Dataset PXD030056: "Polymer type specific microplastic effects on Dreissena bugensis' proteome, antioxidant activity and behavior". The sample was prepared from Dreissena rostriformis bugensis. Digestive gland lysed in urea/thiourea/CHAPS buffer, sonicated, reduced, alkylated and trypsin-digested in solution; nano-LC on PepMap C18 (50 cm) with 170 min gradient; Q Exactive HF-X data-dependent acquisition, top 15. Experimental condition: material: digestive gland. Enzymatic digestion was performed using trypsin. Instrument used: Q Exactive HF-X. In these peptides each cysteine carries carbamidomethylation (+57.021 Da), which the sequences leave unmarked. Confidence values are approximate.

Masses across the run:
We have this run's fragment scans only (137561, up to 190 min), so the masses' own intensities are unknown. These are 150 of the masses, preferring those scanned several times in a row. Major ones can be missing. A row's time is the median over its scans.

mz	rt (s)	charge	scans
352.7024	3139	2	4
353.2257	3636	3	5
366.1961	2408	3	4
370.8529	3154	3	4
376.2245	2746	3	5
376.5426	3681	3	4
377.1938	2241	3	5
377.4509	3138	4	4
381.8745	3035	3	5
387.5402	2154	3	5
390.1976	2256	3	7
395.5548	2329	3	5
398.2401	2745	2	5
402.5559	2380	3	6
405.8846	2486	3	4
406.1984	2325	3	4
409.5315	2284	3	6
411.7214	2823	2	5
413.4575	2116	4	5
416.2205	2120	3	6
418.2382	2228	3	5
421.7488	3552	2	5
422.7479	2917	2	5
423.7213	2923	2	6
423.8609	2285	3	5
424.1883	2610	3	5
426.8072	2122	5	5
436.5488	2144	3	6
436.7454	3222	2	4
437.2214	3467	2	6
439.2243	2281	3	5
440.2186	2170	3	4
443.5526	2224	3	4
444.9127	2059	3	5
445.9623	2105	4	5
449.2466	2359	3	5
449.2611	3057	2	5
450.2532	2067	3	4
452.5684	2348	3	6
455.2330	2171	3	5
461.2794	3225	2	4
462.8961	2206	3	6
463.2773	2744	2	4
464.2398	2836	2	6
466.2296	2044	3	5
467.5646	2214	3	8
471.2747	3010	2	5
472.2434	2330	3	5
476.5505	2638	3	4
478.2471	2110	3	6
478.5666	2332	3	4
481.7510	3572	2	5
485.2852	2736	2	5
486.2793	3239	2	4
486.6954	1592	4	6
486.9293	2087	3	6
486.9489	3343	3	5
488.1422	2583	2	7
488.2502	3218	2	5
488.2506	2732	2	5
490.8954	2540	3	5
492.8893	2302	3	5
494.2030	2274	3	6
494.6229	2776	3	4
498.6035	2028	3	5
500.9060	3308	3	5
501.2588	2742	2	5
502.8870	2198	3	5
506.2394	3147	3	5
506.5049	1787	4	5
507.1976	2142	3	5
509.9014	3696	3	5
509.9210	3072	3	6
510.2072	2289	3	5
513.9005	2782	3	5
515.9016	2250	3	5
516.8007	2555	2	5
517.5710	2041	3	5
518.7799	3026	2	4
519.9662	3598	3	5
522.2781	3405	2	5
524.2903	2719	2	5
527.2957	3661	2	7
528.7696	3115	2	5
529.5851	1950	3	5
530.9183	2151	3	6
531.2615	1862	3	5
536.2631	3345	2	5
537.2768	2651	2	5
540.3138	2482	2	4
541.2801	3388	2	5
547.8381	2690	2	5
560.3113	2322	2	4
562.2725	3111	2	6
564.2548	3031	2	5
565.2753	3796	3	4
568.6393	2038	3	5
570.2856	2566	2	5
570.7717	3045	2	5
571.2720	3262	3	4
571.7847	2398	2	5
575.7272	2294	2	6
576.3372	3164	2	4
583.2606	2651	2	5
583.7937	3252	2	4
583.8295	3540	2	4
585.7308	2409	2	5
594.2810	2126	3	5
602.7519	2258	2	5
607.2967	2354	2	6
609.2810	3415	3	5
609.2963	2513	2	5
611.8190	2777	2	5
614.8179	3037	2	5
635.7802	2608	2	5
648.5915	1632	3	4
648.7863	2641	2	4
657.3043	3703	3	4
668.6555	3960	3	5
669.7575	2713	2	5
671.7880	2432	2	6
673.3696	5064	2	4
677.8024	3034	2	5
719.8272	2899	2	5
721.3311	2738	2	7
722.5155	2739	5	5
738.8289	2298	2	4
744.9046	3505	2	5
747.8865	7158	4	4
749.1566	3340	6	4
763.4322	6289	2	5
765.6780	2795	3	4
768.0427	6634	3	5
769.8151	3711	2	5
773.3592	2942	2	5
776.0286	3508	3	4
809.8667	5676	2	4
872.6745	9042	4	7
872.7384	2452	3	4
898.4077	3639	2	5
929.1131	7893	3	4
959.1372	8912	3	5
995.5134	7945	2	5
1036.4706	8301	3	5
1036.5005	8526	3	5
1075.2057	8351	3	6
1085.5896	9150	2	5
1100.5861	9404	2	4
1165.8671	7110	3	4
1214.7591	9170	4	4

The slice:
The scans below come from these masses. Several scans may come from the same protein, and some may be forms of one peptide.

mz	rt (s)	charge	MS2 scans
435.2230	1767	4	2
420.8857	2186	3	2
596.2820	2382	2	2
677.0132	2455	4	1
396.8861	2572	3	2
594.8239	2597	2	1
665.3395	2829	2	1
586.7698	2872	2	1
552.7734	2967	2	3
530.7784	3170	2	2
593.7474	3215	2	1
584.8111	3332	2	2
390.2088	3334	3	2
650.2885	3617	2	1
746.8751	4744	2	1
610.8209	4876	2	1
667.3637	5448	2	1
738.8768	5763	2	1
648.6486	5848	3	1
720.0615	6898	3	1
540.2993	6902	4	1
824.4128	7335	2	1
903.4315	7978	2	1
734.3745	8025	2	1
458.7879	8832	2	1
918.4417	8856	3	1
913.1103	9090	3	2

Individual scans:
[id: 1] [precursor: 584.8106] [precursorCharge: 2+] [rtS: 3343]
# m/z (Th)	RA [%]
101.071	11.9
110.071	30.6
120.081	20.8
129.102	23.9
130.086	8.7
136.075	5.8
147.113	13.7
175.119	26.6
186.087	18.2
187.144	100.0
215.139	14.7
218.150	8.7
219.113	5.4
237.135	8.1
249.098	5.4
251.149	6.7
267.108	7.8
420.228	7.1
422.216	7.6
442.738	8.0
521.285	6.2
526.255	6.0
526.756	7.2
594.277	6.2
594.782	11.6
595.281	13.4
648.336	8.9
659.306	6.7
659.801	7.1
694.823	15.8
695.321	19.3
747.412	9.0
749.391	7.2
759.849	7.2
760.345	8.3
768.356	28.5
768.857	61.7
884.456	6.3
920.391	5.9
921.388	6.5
Ions assigned: y1 +K (147.113); y2 +A (218.150); y4 +MA (420.228); y6 +LD (648.336); y7 +V (747.412); y8 +H (884.456); y8++ (442.738); b2 +GQ (186.087); b4 +VH (422.216); b5 +V (521.285); b7 +LD (749.391); y1-H2O (129.102); y1-NH3 (130.086); imm. Q (101.071); imm. H (110.071)
Candidates:
1. GQVHVLDMAAK [99%]

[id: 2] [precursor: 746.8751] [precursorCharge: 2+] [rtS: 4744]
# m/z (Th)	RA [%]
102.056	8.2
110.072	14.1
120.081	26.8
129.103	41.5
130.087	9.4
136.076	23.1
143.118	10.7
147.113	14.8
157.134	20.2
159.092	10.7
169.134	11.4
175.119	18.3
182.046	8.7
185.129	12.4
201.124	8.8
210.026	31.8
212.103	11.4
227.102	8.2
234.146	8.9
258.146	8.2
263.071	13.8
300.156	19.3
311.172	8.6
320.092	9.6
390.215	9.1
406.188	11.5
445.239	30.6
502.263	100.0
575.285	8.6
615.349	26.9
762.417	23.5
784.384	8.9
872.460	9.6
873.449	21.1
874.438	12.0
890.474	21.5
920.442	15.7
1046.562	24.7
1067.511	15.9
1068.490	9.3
Ions assigned: y1 +K (147.113); y2 +S (234.146); y4 +PN (445.239); y5 +G (502.263); y6 +I (615.349); y7 +F (762.417); y8 +Q (890.474); y10 +GV (1046.562); b2 +LA (185.129); b3 +D (300.156); y1-H2O (129.103); y1-NH3 (130.087); y8-H2O (872.460); y8-NH3 (873.449); a2 (157.134); int(PN) (212.103); int(DM[+15.9949]) (263.071); int(DM[+15.9949]G) (320.092); imm. F (120.081)
Candidates:
1. LADM[+15.9949]GVQFIGPNSK [99%]

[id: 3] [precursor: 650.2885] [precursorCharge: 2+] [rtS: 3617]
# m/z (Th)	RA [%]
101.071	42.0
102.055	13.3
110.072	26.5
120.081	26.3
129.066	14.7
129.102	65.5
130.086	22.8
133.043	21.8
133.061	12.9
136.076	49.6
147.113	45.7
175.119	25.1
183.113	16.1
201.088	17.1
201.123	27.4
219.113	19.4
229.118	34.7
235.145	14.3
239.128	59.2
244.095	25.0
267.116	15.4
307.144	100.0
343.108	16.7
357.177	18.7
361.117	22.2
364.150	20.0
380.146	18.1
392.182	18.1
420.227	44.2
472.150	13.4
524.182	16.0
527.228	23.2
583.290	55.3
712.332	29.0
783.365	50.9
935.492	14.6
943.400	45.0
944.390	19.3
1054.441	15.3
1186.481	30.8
Ions assigned: y1 +K (147.113); y2 +C (307.144); y3 +L (420.227); y4 +Y (583.290); y5 +E (712.332); y6 +A (783.365); y7 +C (943.400); y9 +DQ (1186.481); b2 +ID (229.118); b3 +Q (357.177); y1-H2O (129.102); y1-NH3 (130.086); y8-NH3 (1054.441); y8-H2O++ (527.228); a2 (201.123); int(AE) (201.088); int(CAE-H2O) (343.108); int(CAE) (361.117); int(AEY) (364.150); int(CAEY) (524.182); imm. Q (101.071); imm. E (102.055); imm. C(cam) (133.043); imm. Y (136.076)
Candidates:
1. IDQCAEYLCK [99%]

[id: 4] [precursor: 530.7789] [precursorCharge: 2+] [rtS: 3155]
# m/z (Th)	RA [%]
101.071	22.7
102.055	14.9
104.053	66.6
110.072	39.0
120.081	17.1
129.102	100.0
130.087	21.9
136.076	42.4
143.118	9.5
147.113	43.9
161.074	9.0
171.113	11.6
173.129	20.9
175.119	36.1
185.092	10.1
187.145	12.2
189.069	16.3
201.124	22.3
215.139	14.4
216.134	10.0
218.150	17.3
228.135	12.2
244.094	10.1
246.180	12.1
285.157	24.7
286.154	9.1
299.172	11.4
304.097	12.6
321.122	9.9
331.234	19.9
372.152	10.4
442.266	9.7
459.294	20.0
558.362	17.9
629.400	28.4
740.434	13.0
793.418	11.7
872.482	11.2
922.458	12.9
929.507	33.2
Ions assigned: y1 +K (147.113); y2 +A (218.150); y3 +L (331.234); y4 +Q (459.294); y5 +V (558.362); y6 +A (629.400); y8 +DQ (872.482); y9 +G (929.507); b2 +MG (189.069); b3 +D (304.097); y1-H2O (129.102); y1-NH3 (130.087); y2-NH3 (201.124); y4-NH3 (442.266); y7-NH3 (740.434); a2 (161.074); int(AV-CO) (143.118); int(AV) (171.113); int(VQ) (228.135); int(DQ) (244.094); int(QAV) (299.172); int(GDQA) (372.152); imm. Q (101.071); imm. M (104.053)
Candidates:
1. MGDQAVQLAK [99%]

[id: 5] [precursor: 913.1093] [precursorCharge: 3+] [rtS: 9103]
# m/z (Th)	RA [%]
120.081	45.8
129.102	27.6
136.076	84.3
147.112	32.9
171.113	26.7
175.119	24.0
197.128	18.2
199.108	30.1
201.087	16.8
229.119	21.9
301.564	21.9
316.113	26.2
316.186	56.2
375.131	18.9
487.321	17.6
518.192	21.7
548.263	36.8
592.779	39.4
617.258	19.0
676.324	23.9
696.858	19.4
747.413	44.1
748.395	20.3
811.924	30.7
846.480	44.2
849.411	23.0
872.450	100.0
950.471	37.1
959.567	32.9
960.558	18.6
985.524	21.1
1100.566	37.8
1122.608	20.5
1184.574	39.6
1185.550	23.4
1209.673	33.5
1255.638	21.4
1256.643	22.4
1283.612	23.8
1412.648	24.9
Ions assigned: nothing assigned
Candidates: none found

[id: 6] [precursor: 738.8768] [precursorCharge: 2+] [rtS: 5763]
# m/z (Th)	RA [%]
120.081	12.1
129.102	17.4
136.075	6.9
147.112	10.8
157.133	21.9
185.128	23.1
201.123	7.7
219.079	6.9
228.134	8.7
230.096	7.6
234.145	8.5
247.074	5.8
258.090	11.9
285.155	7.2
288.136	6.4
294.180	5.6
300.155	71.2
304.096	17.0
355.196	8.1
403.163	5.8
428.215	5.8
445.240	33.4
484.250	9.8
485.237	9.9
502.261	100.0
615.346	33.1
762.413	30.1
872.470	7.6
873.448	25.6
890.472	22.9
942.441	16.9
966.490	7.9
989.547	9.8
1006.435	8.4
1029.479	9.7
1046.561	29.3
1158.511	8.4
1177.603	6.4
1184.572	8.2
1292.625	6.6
Against scan 2, the neutral mass is about 16.00 Da lighter. Recurring here: scan 2's y1, y2, y4, y5, y6, y7, y8 and y10.
Ions assigned: y1 +K (147.112); y2 +S (234.145); y4 +PN (445.240); y5 +G (502.261); y6 +I (615.346); y7 +F (762.413); y8 +Q (890.472); y9 +V (989.547); y10 +G (1046.561); y11 +M (1177.603); y12 +D (1292.625); b2 +LA (185.128); b3 +D (300.155); y1-H2O (129.102); y4-NH3 (428.215); y5-H2O (484.250); y5-NH3 (485.237); y8-H2O (872.470); y8-NH3 (873.448); a2 (157.133); int(DM-CO) (219.079); int(VQ) (228.134); int(DM) (247.074); int(GVQ) (285.155); int(MGV) (288.136); int(DMG) (304.096); int(DMGV) (403.163); imm. F (120.081)
Candidates:
1. LADMGVQFIGPNSK [99%]

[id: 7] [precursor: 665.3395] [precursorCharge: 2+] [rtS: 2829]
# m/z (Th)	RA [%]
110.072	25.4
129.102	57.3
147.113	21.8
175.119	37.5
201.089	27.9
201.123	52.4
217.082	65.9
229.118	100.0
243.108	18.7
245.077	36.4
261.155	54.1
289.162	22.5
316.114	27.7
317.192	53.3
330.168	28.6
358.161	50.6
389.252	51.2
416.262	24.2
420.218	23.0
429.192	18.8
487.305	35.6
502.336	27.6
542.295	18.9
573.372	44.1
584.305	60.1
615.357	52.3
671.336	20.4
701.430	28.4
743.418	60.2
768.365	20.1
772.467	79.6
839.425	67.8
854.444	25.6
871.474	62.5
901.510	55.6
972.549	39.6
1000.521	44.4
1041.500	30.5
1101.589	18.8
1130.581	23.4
Ions assigned: y1 +R (175.119); y3 +AA (317.192); y4 +V (416.262); y5 +A (487.305); y6 +Q (615.357); y7 +Q (743.418); y8 +Q (871.474); y9 +E (1000.521); b2 +TD (217.082); b3 +L (330.168); y8-NH3 (854.444)
Candidates:
1. TDLEQQQAVAAR [99%]
Probable co-eluting peptide: LDEAEAQALKGGK, 2+, precursor 665.35. Ions: y1 (147.113); b2 (229.118); y3 (261.155); b3 (358.161); y4 (389.252); y5 (502.336); y6 (573.372); y7 (701.430); y8 (772.467); y9 (901.510); y10 (972.549); y11 (1101.589)

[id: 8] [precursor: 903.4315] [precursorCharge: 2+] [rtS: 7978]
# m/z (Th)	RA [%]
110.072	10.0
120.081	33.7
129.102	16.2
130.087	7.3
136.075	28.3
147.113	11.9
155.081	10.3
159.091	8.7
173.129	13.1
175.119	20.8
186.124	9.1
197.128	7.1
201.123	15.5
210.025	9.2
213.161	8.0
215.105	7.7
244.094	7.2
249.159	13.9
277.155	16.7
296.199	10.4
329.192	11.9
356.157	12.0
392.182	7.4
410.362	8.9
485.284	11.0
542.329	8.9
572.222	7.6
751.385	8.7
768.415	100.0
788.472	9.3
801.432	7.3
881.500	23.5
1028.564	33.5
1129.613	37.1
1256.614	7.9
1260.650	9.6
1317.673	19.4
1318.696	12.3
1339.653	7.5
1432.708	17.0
Ions assigned: y1 +R (175.119); y3 +GP (329.192); y5 +GV (485.284); y7 +PW (768.415); y8 +L (881.500); y9 +F (1028.564); y10 +T (1129.613); y11 +M (1260.650); y12 +G (1317.673); y13 +D (1432.708); y7-NH3 (751.385); b5-H2O (356.157); int(GP) (155.081); int(GAD) (244.094); imm. F (120.081); imm. W (159.091)
Candidates:
1. TSGGADGMTFLPWGVGPR [99%]

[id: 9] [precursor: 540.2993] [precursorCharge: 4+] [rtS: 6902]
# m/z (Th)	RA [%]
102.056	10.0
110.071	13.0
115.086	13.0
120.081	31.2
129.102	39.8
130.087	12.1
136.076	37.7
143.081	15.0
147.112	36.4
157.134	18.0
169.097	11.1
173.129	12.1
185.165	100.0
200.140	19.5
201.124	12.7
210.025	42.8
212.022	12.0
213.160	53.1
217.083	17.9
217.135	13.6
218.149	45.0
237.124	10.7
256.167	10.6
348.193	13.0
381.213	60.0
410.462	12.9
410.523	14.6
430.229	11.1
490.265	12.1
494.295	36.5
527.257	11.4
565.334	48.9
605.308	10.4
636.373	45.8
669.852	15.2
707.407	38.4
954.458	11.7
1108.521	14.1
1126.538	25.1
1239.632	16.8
Ions assigned: y1 +K (147.112); y2 +A (218.149); y3 +Y (381.213); y4 +L (494.295); y5 +A (565.334); y6 +A (636.373); y7 +A (707.407); b2 +VL (213.160); b9++ (527.257); b12++ +LTA (669.852); y1-H2O (129.102); y1-NH3 (130.087); y2-H2O (200.140); y2-NH3 (201.124); a2 (185.165); int(AA-CO) (115.086); int(AA) (143.081); int(SE) (217.083); int(ALA) (256.167); int(ALY) (348.193); imm. E (102.056); imm. H (110.071); imm. Y (136.076)
Candidates:
1. VLSETEKHELTALAAALYAK [99%]

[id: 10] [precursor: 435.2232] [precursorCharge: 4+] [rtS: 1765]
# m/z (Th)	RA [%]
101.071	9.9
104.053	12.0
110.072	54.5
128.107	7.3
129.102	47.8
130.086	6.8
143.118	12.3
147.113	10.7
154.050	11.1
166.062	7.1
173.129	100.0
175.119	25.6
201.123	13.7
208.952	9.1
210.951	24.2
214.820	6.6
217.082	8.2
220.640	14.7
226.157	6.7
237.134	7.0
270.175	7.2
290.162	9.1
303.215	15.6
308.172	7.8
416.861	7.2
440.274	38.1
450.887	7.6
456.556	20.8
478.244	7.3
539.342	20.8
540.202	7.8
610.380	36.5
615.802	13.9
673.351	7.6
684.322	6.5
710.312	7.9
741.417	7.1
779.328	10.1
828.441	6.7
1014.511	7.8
Ions assigned: y1 +R (175.119); y2 +K (303.215); y3 +H (440.274); y3++ (220.640); y4 +V (539.342); y4++ (270.175); y5 +A (610.380); y6 +M (741.417); y7 +S (828.441); y9 +AD (1014.511); y11++ +SE (615.802); y12++ +H (684.322); y12+++ (456.556); b2 +TV (201.123); a2 (173.129); int(SE) (217.082); int(VH) (237.134); int(AVH) (308.172); imm. M (104.053); imm. H (110.072)
Candidates:
1. TVAVHSEADSMAVHKR [99%]

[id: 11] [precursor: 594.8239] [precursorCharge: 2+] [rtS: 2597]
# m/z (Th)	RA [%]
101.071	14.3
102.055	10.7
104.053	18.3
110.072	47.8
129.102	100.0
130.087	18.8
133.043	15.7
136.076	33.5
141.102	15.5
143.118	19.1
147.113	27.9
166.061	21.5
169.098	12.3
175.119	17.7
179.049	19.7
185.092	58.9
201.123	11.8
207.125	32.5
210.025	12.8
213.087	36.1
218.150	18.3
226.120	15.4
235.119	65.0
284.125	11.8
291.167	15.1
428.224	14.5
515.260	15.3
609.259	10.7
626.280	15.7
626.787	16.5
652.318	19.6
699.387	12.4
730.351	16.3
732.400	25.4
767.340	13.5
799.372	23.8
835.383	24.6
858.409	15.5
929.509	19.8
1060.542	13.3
Compared with scan 4, this peptide measures about 128.09 Da heavier. Recurring here: scan 4's y1, y2 and y9.
Ions assigned: y1 +K (147.113); y2 +A (218.150); y9 (929.509); y10 +M (1060.542); b7 (730.351); b8 +Q (858.409); y1-H2O (129.102); y1-NH3 (130.087); y2-NH3 (201.123); imm. Q (101.071); imm. M (104.053)
Candidates:
1. KMGDQAVQLAK [99%]
Probable co-eluting peptide: DPAGMPHPDGNKDLYDHSHGSK, 4+, precursor 594.52. Ions: b2 (213.087); b3 (284.125); y3 (291.167); y4 (428.224); y5 (515.260); y6 (652.318); y7 (767.340)

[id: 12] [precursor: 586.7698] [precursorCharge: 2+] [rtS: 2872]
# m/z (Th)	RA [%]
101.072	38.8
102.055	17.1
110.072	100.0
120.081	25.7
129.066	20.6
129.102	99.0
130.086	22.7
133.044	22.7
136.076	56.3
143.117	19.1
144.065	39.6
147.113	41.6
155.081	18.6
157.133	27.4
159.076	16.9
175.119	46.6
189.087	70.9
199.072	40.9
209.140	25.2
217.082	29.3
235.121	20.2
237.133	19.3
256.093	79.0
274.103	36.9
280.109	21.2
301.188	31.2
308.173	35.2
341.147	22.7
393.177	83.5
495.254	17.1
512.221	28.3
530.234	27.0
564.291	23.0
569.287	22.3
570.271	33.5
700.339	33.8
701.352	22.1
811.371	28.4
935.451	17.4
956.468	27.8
Ions assigned: y4 (393.177); y5 +H (530.234); y7 +AV (700.339); b2 +DT (217.082); b3 +G (274.103); y8-NH3 (811.371); b2-H2O (199.072); b3-H2O (256.093); a2 (189.087); int(GA) (129.066); int(PG) (155.081); int(TG) (159.076); int(VH-CO) (209.140); int(VH) (237.133); int(AVH) (308.173); imm. Q (101.072); imm. H (110.072); imm. Y (136.076)
Candidates:
1. DTGAQAVHPGYG [90%]

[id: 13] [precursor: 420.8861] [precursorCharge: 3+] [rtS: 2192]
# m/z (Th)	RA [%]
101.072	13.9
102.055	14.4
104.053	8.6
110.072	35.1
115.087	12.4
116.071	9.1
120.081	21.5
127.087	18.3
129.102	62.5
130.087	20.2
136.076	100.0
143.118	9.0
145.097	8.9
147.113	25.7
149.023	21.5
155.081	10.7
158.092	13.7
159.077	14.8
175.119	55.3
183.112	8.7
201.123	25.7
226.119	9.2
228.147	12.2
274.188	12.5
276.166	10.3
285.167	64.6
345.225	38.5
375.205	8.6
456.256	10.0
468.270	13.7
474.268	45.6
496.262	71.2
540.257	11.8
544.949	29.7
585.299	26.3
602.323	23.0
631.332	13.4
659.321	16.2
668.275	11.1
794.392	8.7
Ions assigned: y1 +R (175.119); y3 +GL (345.225); y4 +E (474.268); y5 +Q (602.323); b2 +RA (228.147); b3 +G (285.167); b5 +PN (496.262); b6 +Y (659.321); y1-NH3 (158.092); y4-H2O (456.256); y5-NH3 (585.299); a5 (468.270); a6 (631.332); int(GP-CO) (127.087); int(GP) (155.081); int(AGP) (226.119); imm. Q (101.072); imm. E (102.055); imm. Y (136.076)
Candidates:
1. RAGPNYQEGLR [99%]

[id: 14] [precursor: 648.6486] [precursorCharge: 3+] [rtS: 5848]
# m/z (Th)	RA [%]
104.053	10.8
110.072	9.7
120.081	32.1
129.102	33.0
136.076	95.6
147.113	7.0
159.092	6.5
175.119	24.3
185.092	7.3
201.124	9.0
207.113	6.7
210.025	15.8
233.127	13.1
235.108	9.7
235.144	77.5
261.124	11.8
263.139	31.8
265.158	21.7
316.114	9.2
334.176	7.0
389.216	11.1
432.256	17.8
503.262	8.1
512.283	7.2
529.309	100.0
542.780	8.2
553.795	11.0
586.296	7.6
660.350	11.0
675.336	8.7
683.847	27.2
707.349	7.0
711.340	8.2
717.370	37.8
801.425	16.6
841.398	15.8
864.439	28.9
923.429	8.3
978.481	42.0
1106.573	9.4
Ions assigned: y1 +R (175.119); y4 +SIG (432.256); y5 +P (529.309); y5++ (265.158); y6 +M (660.350); y7 +G (717.370); y8 +F (864.439); y9 +N (978.481); y10 +K (1106.573); y10++ (553.795); y12++ +PY (683.847); y15++ +AED (841.398); b2 +VY (263.139); b3 +A (334.176); y5-NH3 (512.283); y12-NH3++ (675.336); a2 (235.144); int(PS) (185.092); int(SI) (201.124); int(YA-CO) (207.113); int(PY-CO) (233.127); int(YA) (235.108); int(PY) (261.124); int(AED) (316.114); int(PYK) (389.216); int(PYKN) (503.262); int(PYKNFG) (707.349); imm. M (104.053); imm. F (120.081); imm. Y (136.076)
Candidates:
1. VYAEDPYKNFGMPSIGR [99%]

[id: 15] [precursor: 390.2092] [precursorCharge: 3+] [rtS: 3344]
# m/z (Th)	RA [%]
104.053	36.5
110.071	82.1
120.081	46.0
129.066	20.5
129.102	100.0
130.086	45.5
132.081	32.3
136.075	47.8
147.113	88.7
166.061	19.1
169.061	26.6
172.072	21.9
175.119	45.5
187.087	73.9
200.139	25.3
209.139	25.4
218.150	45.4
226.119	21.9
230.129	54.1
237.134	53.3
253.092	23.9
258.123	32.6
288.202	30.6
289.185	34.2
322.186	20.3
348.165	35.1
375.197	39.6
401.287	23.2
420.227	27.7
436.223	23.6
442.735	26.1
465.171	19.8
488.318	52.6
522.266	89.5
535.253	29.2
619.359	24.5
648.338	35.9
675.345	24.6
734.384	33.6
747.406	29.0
Same neutral mass as scan 1, in a different charge state and at about the same time. Recurring here: scan 1's y1, y2, y4, y6, y7 and y8++.
Ions assigned: y1 +K (147.113); y2 +A (218.150); y3 +A (289.185); y4 +M (420.227); y5 +D (535.253); y6 +L (648.338); y7 +V (747.406); y8++ +H (442.735); b7++ (375.197); y1-H2O (129.102); y1-NH3 (130.086); y2-H2O (200.139); b2-NH3 (169.061); imm. M (104.053); imm. H (110.071)
Candidates:
1. GQVHVLDMAAK [99%]

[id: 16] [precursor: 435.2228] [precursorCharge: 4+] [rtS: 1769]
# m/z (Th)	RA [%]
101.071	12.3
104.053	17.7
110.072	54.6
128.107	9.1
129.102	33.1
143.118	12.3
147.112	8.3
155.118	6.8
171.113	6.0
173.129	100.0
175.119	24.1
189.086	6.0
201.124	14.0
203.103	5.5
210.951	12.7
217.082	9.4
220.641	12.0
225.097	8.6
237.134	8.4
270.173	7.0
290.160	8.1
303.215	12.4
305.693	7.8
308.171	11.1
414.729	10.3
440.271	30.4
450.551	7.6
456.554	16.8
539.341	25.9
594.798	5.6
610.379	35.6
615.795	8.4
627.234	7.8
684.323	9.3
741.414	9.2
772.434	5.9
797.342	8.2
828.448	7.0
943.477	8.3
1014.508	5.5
The same precursor as scan 10 and at about the same time. The peaks in common include scan 10's y4++, y5, y6, y7, y9, y11++, y12++ and y12+++.
Ions assigned: y1 +R (175.119); y2 +K (303.215); y3 +H (440.271); y3++ (220.641); y4 +V (539.341); y4++ (270.173); y5 +A (610.379); y5++ (305.693); y6 +M (741.414); y7 +S (828.448); y7++ (414.729); y8 +D (943.477); y9 +A (1014.508); y11++ +SE (615.795); y12++ +H (684.323); y12+++ (456.554); b2 +TV (201.124); a2 (173.129); int(VA-CO) (143.118); int(VA) (171.113); int(SE-CO) (189.086); int(SE) (217.082); int(HS) (225.097); int(VH) (237.134); int(AVH) (308.171); imm. M (104.053); imm. H (110.072)
Candidates:
1. TVAVHSEADSMAVHKR [99%]

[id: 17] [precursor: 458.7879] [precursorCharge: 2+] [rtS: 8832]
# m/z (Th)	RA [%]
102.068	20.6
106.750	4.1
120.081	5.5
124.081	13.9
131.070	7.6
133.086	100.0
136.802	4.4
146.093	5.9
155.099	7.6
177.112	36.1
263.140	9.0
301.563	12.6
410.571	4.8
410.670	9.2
Ions assigned: nothing assigned
Candidates: not identified

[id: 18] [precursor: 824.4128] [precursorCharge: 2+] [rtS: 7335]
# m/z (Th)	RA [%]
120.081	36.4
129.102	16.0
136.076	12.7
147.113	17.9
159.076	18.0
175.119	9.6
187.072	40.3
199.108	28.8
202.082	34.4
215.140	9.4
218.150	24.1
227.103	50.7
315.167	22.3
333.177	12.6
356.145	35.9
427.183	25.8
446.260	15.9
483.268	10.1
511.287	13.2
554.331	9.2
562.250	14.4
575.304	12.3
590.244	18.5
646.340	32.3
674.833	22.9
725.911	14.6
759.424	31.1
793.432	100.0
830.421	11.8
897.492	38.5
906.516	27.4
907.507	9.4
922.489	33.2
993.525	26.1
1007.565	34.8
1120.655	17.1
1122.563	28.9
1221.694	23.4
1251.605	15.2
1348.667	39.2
Ions assigned: y1 +K (147.113); y2 +A (218.150); y3 +D (333.177); y4 +L (446.260); y5 +E (575.304); y6 +A (646.340); y7 +I (759.424); y8 +Y (922.489); y9 +A (993.525); y10 +E (1122.563); y11 +E (1251.605); y12 +P (1348.667); y12++ (674.833); b2 +DA (187.072); y1-H2O (129.102); y3-H2O (315.167); a2 (159.076); int(PE-CO) (199.108); int(PE) (227.103); int(PEE) (356.145); int(PEEA) (427.183); int(PEEAY) (590.244); imm. Y (136.076)
Candidates:
1. DALPEEAYIAELDAK [99%]

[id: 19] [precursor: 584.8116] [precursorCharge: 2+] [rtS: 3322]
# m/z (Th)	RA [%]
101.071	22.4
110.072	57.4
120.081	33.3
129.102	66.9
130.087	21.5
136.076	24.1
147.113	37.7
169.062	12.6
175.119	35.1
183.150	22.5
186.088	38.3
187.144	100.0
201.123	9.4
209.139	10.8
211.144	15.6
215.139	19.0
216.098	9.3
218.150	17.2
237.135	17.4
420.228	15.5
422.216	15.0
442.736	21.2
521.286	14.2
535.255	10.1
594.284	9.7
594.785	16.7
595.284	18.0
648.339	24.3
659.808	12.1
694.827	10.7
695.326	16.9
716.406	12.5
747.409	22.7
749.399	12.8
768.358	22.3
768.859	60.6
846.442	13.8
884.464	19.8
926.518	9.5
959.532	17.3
The same precursor as scan 1 and at about the same time. Recurring here: scan 1's b7, y1, y2, y4, y6, y7, y8 and y8++.
Ions assigned: y1 +K (147.113); y2 +A (218.150); y4 +MA (420.228); y5 +D (535.255); y6 +L (648.339); y7 +V (747.409); y8 +H (884.464); y8++ (442.736); b2 +GQ (186.088); b4 +VH (422.216); b5 +V (521.286); b7 +LD (749.399); y1-H2O (129.102); y1-NH3 (130.087); y2-NH3 (201.123); b2-NH3 (169.062); imm. Q (101.071); imm. H (110.072)
Candidates:
1. GQVHVLDMAAK [99%]

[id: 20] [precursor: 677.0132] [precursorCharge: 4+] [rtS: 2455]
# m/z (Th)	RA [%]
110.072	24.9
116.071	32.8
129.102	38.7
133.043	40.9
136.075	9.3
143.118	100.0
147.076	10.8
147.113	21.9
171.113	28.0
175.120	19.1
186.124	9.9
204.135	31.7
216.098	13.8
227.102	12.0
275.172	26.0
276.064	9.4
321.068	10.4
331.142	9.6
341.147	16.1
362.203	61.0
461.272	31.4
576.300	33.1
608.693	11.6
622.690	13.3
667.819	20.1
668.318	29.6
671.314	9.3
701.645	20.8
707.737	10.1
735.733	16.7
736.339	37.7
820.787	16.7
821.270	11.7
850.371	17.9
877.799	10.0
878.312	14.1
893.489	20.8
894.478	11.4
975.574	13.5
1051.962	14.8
Ions assigned: y1 +K (147.113); y2 +G (204.135); y3 +A (275.172); y4 +S (362.203); y5 +V (461.272); y6 +D (576.300); y7 +C (736.339); y8 +N (850.371); b2 +AV (171.113); b3 +C (331.142); b11++ (707.737); b13++ +PE (820.787); b14++ +N (877.799); y1-H2O (129.102); y2-H2O (186.124); a2 (143.118); int(NT) (216.098); int(PE) (227.102); int(CD) (276.064); int(CC) (321.068); int(PEN) (341.147); imm. H (110.072); imm. C(cam) (133.043)
Candidates:
1. AVCCDDHVHCCPENTNCDVSAGK [75%]

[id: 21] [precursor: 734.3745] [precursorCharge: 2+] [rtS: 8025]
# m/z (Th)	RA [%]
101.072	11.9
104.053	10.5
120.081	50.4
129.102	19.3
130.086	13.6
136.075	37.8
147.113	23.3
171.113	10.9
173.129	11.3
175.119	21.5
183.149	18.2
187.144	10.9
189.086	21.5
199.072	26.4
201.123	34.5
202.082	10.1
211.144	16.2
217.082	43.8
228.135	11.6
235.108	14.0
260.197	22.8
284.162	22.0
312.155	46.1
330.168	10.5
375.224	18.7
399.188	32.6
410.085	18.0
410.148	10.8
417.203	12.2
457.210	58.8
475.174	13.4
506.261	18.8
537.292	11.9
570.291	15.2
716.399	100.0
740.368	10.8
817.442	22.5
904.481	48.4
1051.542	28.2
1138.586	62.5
Ions assigned: y1 +K (147.113); y2 +I (260.197); y3 +D (375.224); y4 +M (506.261); y6 +PL (716.399); y7 +T (817.442); y8 +S (904.481); y9 +F (1051.542); y10 +S (1138.586); b2 +DT (217.082); b3 +I (330.168); b4 +S (417.203); y1-H2O (129.102); y1-NH3 (130.086); b2-H2O (199.072); b3-H2O (312.155); b4-H2O (399.188); a2 (189.086); int(IS-CO) (173.129); int(PL-CO) (183.149); int(IS) (201.123); int(PL) (211.144); int(SF) (235.108); int(PLMD) (457.210); int(PLMDI) (570.291); imm. M (104.053); imm. F (120.081)
Candidates:
1. DTISFSTPLMDIK [99%]

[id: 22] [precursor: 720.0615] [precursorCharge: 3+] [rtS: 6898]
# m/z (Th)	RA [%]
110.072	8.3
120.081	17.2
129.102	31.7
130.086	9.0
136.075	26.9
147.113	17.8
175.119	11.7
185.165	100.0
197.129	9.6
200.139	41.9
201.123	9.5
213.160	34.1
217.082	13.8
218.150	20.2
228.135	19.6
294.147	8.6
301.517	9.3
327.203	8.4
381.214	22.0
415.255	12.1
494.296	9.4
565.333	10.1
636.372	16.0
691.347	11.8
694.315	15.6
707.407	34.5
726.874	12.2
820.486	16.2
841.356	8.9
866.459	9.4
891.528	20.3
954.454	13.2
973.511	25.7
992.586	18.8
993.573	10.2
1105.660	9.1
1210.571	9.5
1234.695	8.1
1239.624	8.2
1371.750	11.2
Same neutral mass as scan 9, in a different charge state and at about the same time. Shared peaks include scan 9's b2, y1, y2, y3, y4, y5, y6 and y7.
Ions assigned: y1 +K (147.113); y2 +A (218.150); y3 +Y (381.214); y4 +L (494.296); y5 +A (565.333); y6 +A (636.372); y7 +A (707.407); y8 +L (820.486); y9 +A (891.528); y10 +T (992.586); y11 +L (1105.660); y12 +E (1234.695); y13 +H (1371.750); y18++ (973.511); b2 +VL (213.160); y1-H2O (129.102); y1-NH3 (130.086); y2-H2O (200.139); y2-NH3 (201.123); a2 (185.165); int(SE) (217.082); int(ALAA) (327.203); imm. H (110.072); imm. Y (136.075)
Candidates:
1. VLSETEKHELTALAAALYAK [99%]

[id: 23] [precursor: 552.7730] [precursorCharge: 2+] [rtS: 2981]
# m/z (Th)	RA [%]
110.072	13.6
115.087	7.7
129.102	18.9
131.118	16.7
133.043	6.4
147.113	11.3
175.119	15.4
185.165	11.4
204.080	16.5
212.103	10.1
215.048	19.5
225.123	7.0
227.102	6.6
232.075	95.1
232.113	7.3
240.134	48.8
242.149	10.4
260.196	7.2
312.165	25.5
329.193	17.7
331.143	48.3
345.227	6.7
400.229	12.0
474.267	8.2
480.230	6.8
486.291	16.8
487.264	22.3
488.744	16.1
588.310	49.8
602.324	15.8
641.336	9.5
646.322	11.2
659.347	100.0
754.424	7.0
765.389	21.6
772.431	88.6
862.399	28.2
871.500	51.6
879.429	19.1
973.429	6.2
Relative to scan 13, the neutral mass is about 156.11 Da lighter. Shared peaks include scan 13's y1, y3, y4 and y5.
Ions assigned: y1 +R (175.119); y3 +GL (345.227); y4 +E (474.267); y5 +Q (602.324); y6 +Y (765.389); y7 +N (879.429); y8++ +P (488.744); y7-NH3 (862.399); y8-NH3++ (480.230)
Candidates:
1. AGPNYQEGLR [99%]

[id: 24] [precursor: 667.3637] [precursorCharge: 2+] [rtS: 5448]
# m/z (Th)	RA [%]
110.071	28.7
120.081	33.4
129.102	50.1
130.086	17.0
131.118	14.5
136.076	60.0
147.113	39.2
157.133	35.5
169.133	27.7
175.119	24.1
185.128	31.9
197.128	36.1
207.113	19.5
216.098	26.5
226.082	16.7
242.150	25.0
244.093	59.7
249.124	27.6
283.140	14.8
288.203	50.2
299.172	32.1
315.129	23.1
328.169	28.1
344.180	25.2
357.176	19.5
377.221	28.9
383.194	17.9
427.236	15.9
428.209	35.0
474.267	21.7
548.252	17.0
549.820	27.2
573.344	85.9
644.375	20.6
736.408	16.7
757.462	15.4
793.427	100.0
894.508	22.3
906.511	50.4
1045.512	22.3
Ions assigned: y1 +K (147.113); y3 +MV (377.221); y5 +PV (573.344); y6 +Y (736.408); y7 +G (793.427); y8 +I (906.511); b2 +LA (185.128); b3 +N (299.172); b4 +E (428.209); y1-H2O (129.102); y1-NH3 (130.086); a2 (157.133); int(PV-CO) (169.133); int(PV) (197.128); int(NE-CO) (216.098); int(NE-H2O) (226.082); int(NE) (244.093); int(ANE) (315.129); int(PVM) (328.169); int(NEI) (357.176); int(PVMV) (427.236); imm. Y (136.076)
Candidates:
1. LANEIGYPVMVK [99%]

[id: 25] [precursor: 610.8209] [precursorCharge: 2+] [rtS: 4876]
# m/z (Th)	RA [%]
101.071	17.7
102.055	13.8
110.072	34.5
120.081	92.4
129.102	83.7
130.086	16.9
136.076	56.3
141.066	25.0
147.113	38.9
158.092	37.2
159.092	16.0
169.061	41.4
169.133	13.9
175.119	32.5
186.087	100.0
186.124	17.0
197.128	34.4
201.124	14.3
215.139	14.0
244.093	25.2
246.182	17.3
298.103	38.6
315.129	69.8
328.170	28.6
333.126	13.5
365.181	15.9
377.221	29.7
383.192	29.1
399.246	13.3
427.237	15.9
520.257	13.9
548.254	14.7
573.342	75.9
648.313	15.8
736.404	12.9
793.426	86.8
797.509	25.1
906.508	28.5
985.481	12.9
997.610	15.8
Compared with scan 24, the neutral mass is about 113.09 Da lighter. Shared peaks include scan 24's y1, y3, y5, y6, y7 and y8. Shifted by that mass: that scan's b3 to 186.087 (b2 here), b4 to 315.129 (b3 here).
Ions assigned: y1 +K (147.113); y2 +V (246.182); y3 +M (377.221); y5 +PV (573.342); y6 +Y (736.404); y7 +G (793.426); y8 +I (906.508); b2 +AN (186.087); b3 +E (315.129); y1-H2O (129.102); y1-NH3 (130.086); b2-NH3 (169.061); b3-NH3 (298.103); a2 (158.092); int(PV-CO) (169.133); int(PV) (197.128); int(NE) (244.093); int(PVM) (328.170); int(PVMV) (427.237); imm. E (102.055); imm. Y (136.076)
Candidates:
1. ANEIGYPVMVK [99%]

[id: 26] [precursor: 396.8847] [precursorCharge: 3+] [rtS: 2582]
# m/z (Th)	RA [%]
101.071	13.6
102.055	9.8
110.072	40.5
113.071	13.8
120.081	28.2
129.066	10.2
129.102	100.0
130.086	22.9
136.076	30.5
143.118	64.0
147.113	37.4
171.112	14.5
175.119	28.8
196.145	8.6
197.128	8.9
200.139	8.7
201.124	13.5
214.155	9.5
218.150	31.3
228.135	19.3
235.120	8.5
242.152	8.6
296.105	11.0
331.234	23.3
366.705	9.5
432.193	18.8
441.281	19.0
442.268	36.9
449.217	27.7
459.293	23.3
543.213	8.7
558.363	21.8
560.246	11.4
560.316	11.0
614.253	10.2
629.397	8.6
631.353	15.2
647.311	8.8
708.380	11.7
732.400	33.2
Relative to scan 4, this peptide measures about 128.09 Da heavier. Shared peaks include scan 4's y1, y2, y3, y4, y5 and y6. Shifted by that mass: scan 4's b3 to 432.193 (b4 here).
Ions assigned: y1 +K (147.113); y2 +A (218.150); y3 +L (331.234); y4 +Q (459.293); y5 +V (558.363); y6 +A (629.397); b4 (432.193); b5 +Q (560.246); y1-H2O (129.102); y1-NH3 (130.086); y2-H2O (200.139); y2-NH3 (201.124); y4-H2O (441.281); y4-NH3 (442.268); b6-NH3 (614.253); imm. Q (101.071)
Candidates:
1. KMGDQAVQLAK [99%]

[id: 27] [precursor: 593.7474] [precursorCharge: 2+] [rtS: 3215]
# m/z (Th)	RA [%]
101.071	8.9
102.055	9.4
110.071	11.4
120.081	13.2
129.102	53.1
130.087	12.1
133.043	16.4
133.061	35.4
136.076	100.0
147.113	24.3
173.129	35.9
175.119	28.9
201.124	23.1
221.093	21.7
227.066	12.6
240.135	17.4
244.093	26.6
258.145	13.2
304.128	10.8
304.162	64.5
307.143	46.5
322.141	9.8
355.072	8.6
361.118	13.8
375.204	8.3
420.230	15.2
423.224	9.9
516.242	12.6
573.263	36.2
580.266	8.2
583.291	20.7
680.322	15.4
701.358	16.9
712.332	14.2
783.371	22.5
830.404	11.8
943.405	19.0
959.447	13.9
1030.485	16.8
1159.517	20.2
Against scan 3, this peptide measures about 113.08 Da lighter. Recurring here: that scan's y1, y2, y3, y4, y5, y6 and y7. Moved by the same mass: scan 3's b3 to 244.093 (b2 here).
Ions assigned: y1 +K (147.113); y2 +C (307.143); y3 +L (420.230); y4 +Y (583.291); y5 +E (712.332); y6 +A (783.371); y7 +C (943.405); b2 +DQ (244.093); y1-H2O (129.102); y1-NH3 (130.087); b2-NH3 (227.066); int(CAE) (361.118); imm. Q (101.071); imm. E (102.055); imm. C(cam) (133.043); imm. Y (136.076)
Candidates:
1. DQCAEYLCK [99%]

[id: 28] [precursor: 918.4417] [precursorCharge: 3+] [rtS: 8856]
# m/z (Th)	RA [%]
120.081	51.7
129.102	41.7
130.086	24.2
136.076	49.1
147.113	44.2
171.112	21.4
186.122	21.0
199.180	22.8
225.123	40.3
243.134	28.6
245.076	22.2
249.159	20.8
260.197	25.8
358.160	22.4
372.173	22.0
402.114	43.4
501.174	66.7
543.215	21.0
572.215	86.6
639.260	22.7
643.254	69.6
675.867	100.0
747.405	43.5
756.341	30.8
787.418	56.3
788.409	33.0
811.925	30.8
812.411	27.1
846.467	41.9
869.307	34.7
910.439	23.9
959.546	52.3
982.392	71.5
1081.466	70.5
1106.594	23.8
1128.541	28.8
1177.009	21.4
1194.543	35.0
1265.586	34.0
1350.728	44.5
Ions assigned: nothing assigned
Candidates: not identified

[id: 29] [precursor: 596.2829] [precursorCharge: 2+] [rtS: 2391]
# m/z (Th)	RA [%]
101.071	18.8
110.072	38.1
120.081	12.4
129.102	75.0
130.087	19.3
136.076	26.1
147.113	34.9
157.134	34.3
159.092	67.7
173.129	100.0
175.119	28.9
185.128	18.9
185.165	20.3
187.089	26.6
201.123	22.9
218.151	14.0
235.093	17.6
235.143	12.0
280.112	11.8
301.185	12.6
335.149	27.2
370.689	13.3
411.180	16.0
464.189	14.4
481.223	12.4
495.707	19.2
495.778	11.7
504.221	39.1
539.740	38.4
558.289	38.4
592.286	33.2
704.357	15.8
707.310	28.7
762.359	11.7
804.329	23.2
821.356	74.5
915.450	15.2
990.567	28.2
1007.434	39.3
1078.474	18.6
Ions assigned: y1 +R (175.119); y2 +C (335.149); y3 +E (464.189); y4 +K (592.286); y5 +D (707.310); y6 +N (821.356); y6++ (411.180); y7 +W (1007.434); y7++ (504.221); y8 +A (1078.474); y8++ (539.740); b2 +IA (185.128); y6-NH3 (804.329); y7-NH3++ (495.707); a2 (157.134); imm. W (159.092)
Candidates:
1. IAWNDKECR [99%]

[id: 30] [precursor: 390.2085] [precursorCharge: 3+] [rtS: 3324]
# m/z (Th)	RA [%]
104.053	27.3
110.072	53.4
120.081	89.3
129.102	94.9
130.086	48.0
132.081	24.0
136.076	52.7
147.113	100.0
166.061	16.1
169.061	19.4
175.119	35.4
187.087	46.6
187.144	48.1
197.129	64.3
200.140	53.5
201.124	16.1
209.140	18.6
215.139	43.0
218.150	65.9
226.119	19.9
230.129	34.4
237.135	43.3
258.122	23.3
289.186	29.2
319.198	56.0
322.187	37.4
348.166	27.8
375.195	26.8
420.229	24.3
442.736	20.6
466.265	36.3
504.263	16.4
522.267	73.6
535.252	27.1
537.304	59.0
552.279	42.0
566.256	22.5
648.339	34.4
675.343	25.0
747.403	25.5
The same precursor as scan 15 and at about the same time. Shared peaks include scan 15's y1, y2, y3, y4, y5, y6, y7 and y8++.
Ions assigned: y1 +K (147.113); y2 +A (218.150); y3 +A (289.186); y4 +M (420.229); y5 +D (535.252); y6 +L (648.339); y7 +V (747.403); y8++ +H (442.736); b7++ (375.195); y1-H2O (129.102); y1-NH3 (130.086); y2-H2O (200.140); y2-NH3 (201.124); b2-NH3 (169.061); b5-NH3 (504.263); imm. M (104.053); imm. H (110.072)
Candidates:
1. GQVHVLDMAAK [99%]

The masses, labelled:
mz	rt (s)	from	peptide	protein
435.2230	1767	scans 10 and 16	TVAVHSEADSMAVHKR	Propionyl-CoA carboxylase alpha chain, mitochondrial (A0A9D4JEA1)
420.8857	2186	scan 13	RAGPNYQEGLR	ATP citrate synthase (A0A9D4CAR3)
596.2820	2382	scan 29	IAWNDKECR	Propionyl-CoA carboxylase alpha chain, mitochondrial (A0A9D4JEA1)
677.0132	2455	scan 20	AVCCDDHVHCCPENTNCDVSAGK (uncertain)	-
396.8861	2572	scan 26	KMGDQAVQLAK	Propionyl-CoA carboxylase alpha chain, mitochondrial (A0A9D4JEA1)
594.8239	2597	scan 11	KMGDQAVQLAK	Propionyl-CoA carboxylase alpha chain, mitochondrial (A0A9D4JEA1)
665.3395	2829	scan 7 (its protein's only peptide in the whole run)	TDLEQQQAVAAR	AH domain-containing protein (A0A9D4KMA1) (rests on one peptide)
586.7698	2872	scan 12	DTGAQAVHPGYG	Propionyl-CoA carboxylase alpha chain, mitochondrial (A0A9D4JEA1)
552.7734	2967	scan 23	AGPNYQEGLR	ATP citrate synthase (A0A9D4CAR3)
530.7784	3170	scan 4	MGDQAVQLAK	Propionyl-CoA carboxylase alpha chain, mitochondrial (A0A9D4JEA1)
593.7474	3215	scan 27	DQCAEYLCK	ATP citrate synthase (A0A9D4CAR3)
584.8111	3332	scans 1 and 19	GQVHVLDMAAK	ATP citrate synthase (A0A9D4CAR3)
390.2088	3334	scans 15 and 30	GQVHVLDMAAK	ATP citrate synthase (A0A9D4CAR3)
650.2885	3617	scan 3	IDQCAEYLCK	ATP citrate synthase (A0A9D4CAR3)
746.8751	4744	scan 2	LADM[+15.9949]GVQFIGPNSK	Propionyl-CoA carboxylase alpha chain, mitochondrial (A0A9D4JEA1)
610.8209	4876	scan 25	ANEIGYPVMVK	Propionyl-CoA carboxylase alpha chain, mitochondrial (A0A9D4JEA1)
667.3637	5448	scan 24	LANEIGYPVMVK	Propionyl-CoA carboxylase alpha chain, mitochondrial (A0A9D4JEA1)
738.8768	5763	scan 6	LADMGVQFIGPNSK	Propionyl-CoA carboxylase alpha chain, mitochondrial (A0A9D4JEA1)
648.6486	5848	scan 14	VYAEDPYKNFGMPSIGR	Propionyl-CoA carboxylase alpha chain, mitochondrial (A0A9D4JEA1)
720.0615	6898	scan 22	VLSETEKHELTALAAALYAK	Propionyl-CoA carboxylase alpha chain, mitochondrial (A0A9D4JEA1)
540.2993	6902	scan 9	VLSETEKHELTALAAALYAK	Propionyl-CoA carboxylase alpha chain, mitochondrial (A0A9D4JEA1)
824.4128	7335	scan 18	DALPEEAYIAELDAK	ATP citrate synthase (A0A9D4CAR3)
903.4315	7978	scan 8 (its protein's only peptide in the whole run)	TSGGADGMTFLPWGVGPR	Cytochrome P450 (A0A9D4MAP6) (rests on one peptide)
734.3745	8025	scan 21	DTISFSTPLMDIK	Propionyl-CoA carboxylase alpha chain, mitochondrial (A0A9D4JEA1)
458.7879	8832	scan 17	not assigned	-
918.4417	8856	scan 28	not assigned	-
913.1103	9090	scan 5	not assigned	-

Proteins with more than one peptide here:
- Scans 1, 3, 13, 15, 18, 19, 23, 27 and 30: 6 peptides of ATP citrate synthase (DPMN_063159, A0A9D4CAR3, Dreissena polymorpha). These scans cover residues 207-227, 242-256 and 376-386 of its 499 residues.
- Scans 2, 4, 6, 9, 10, 11, 12, 14, 16, 21, 22, 24, 25, 26 and 29: 11 peptides of Propionyl-CoA carboxylase alpha chain, mitochondrial (DPMN_138067, A0A9D4JEA1, Dreissena polymorpha). These scans cover residues 60-75, 104-115, 127-140, 179-190, 202-210, 286-296, 371-387, 487-506 and 565-577 of its 699 residues.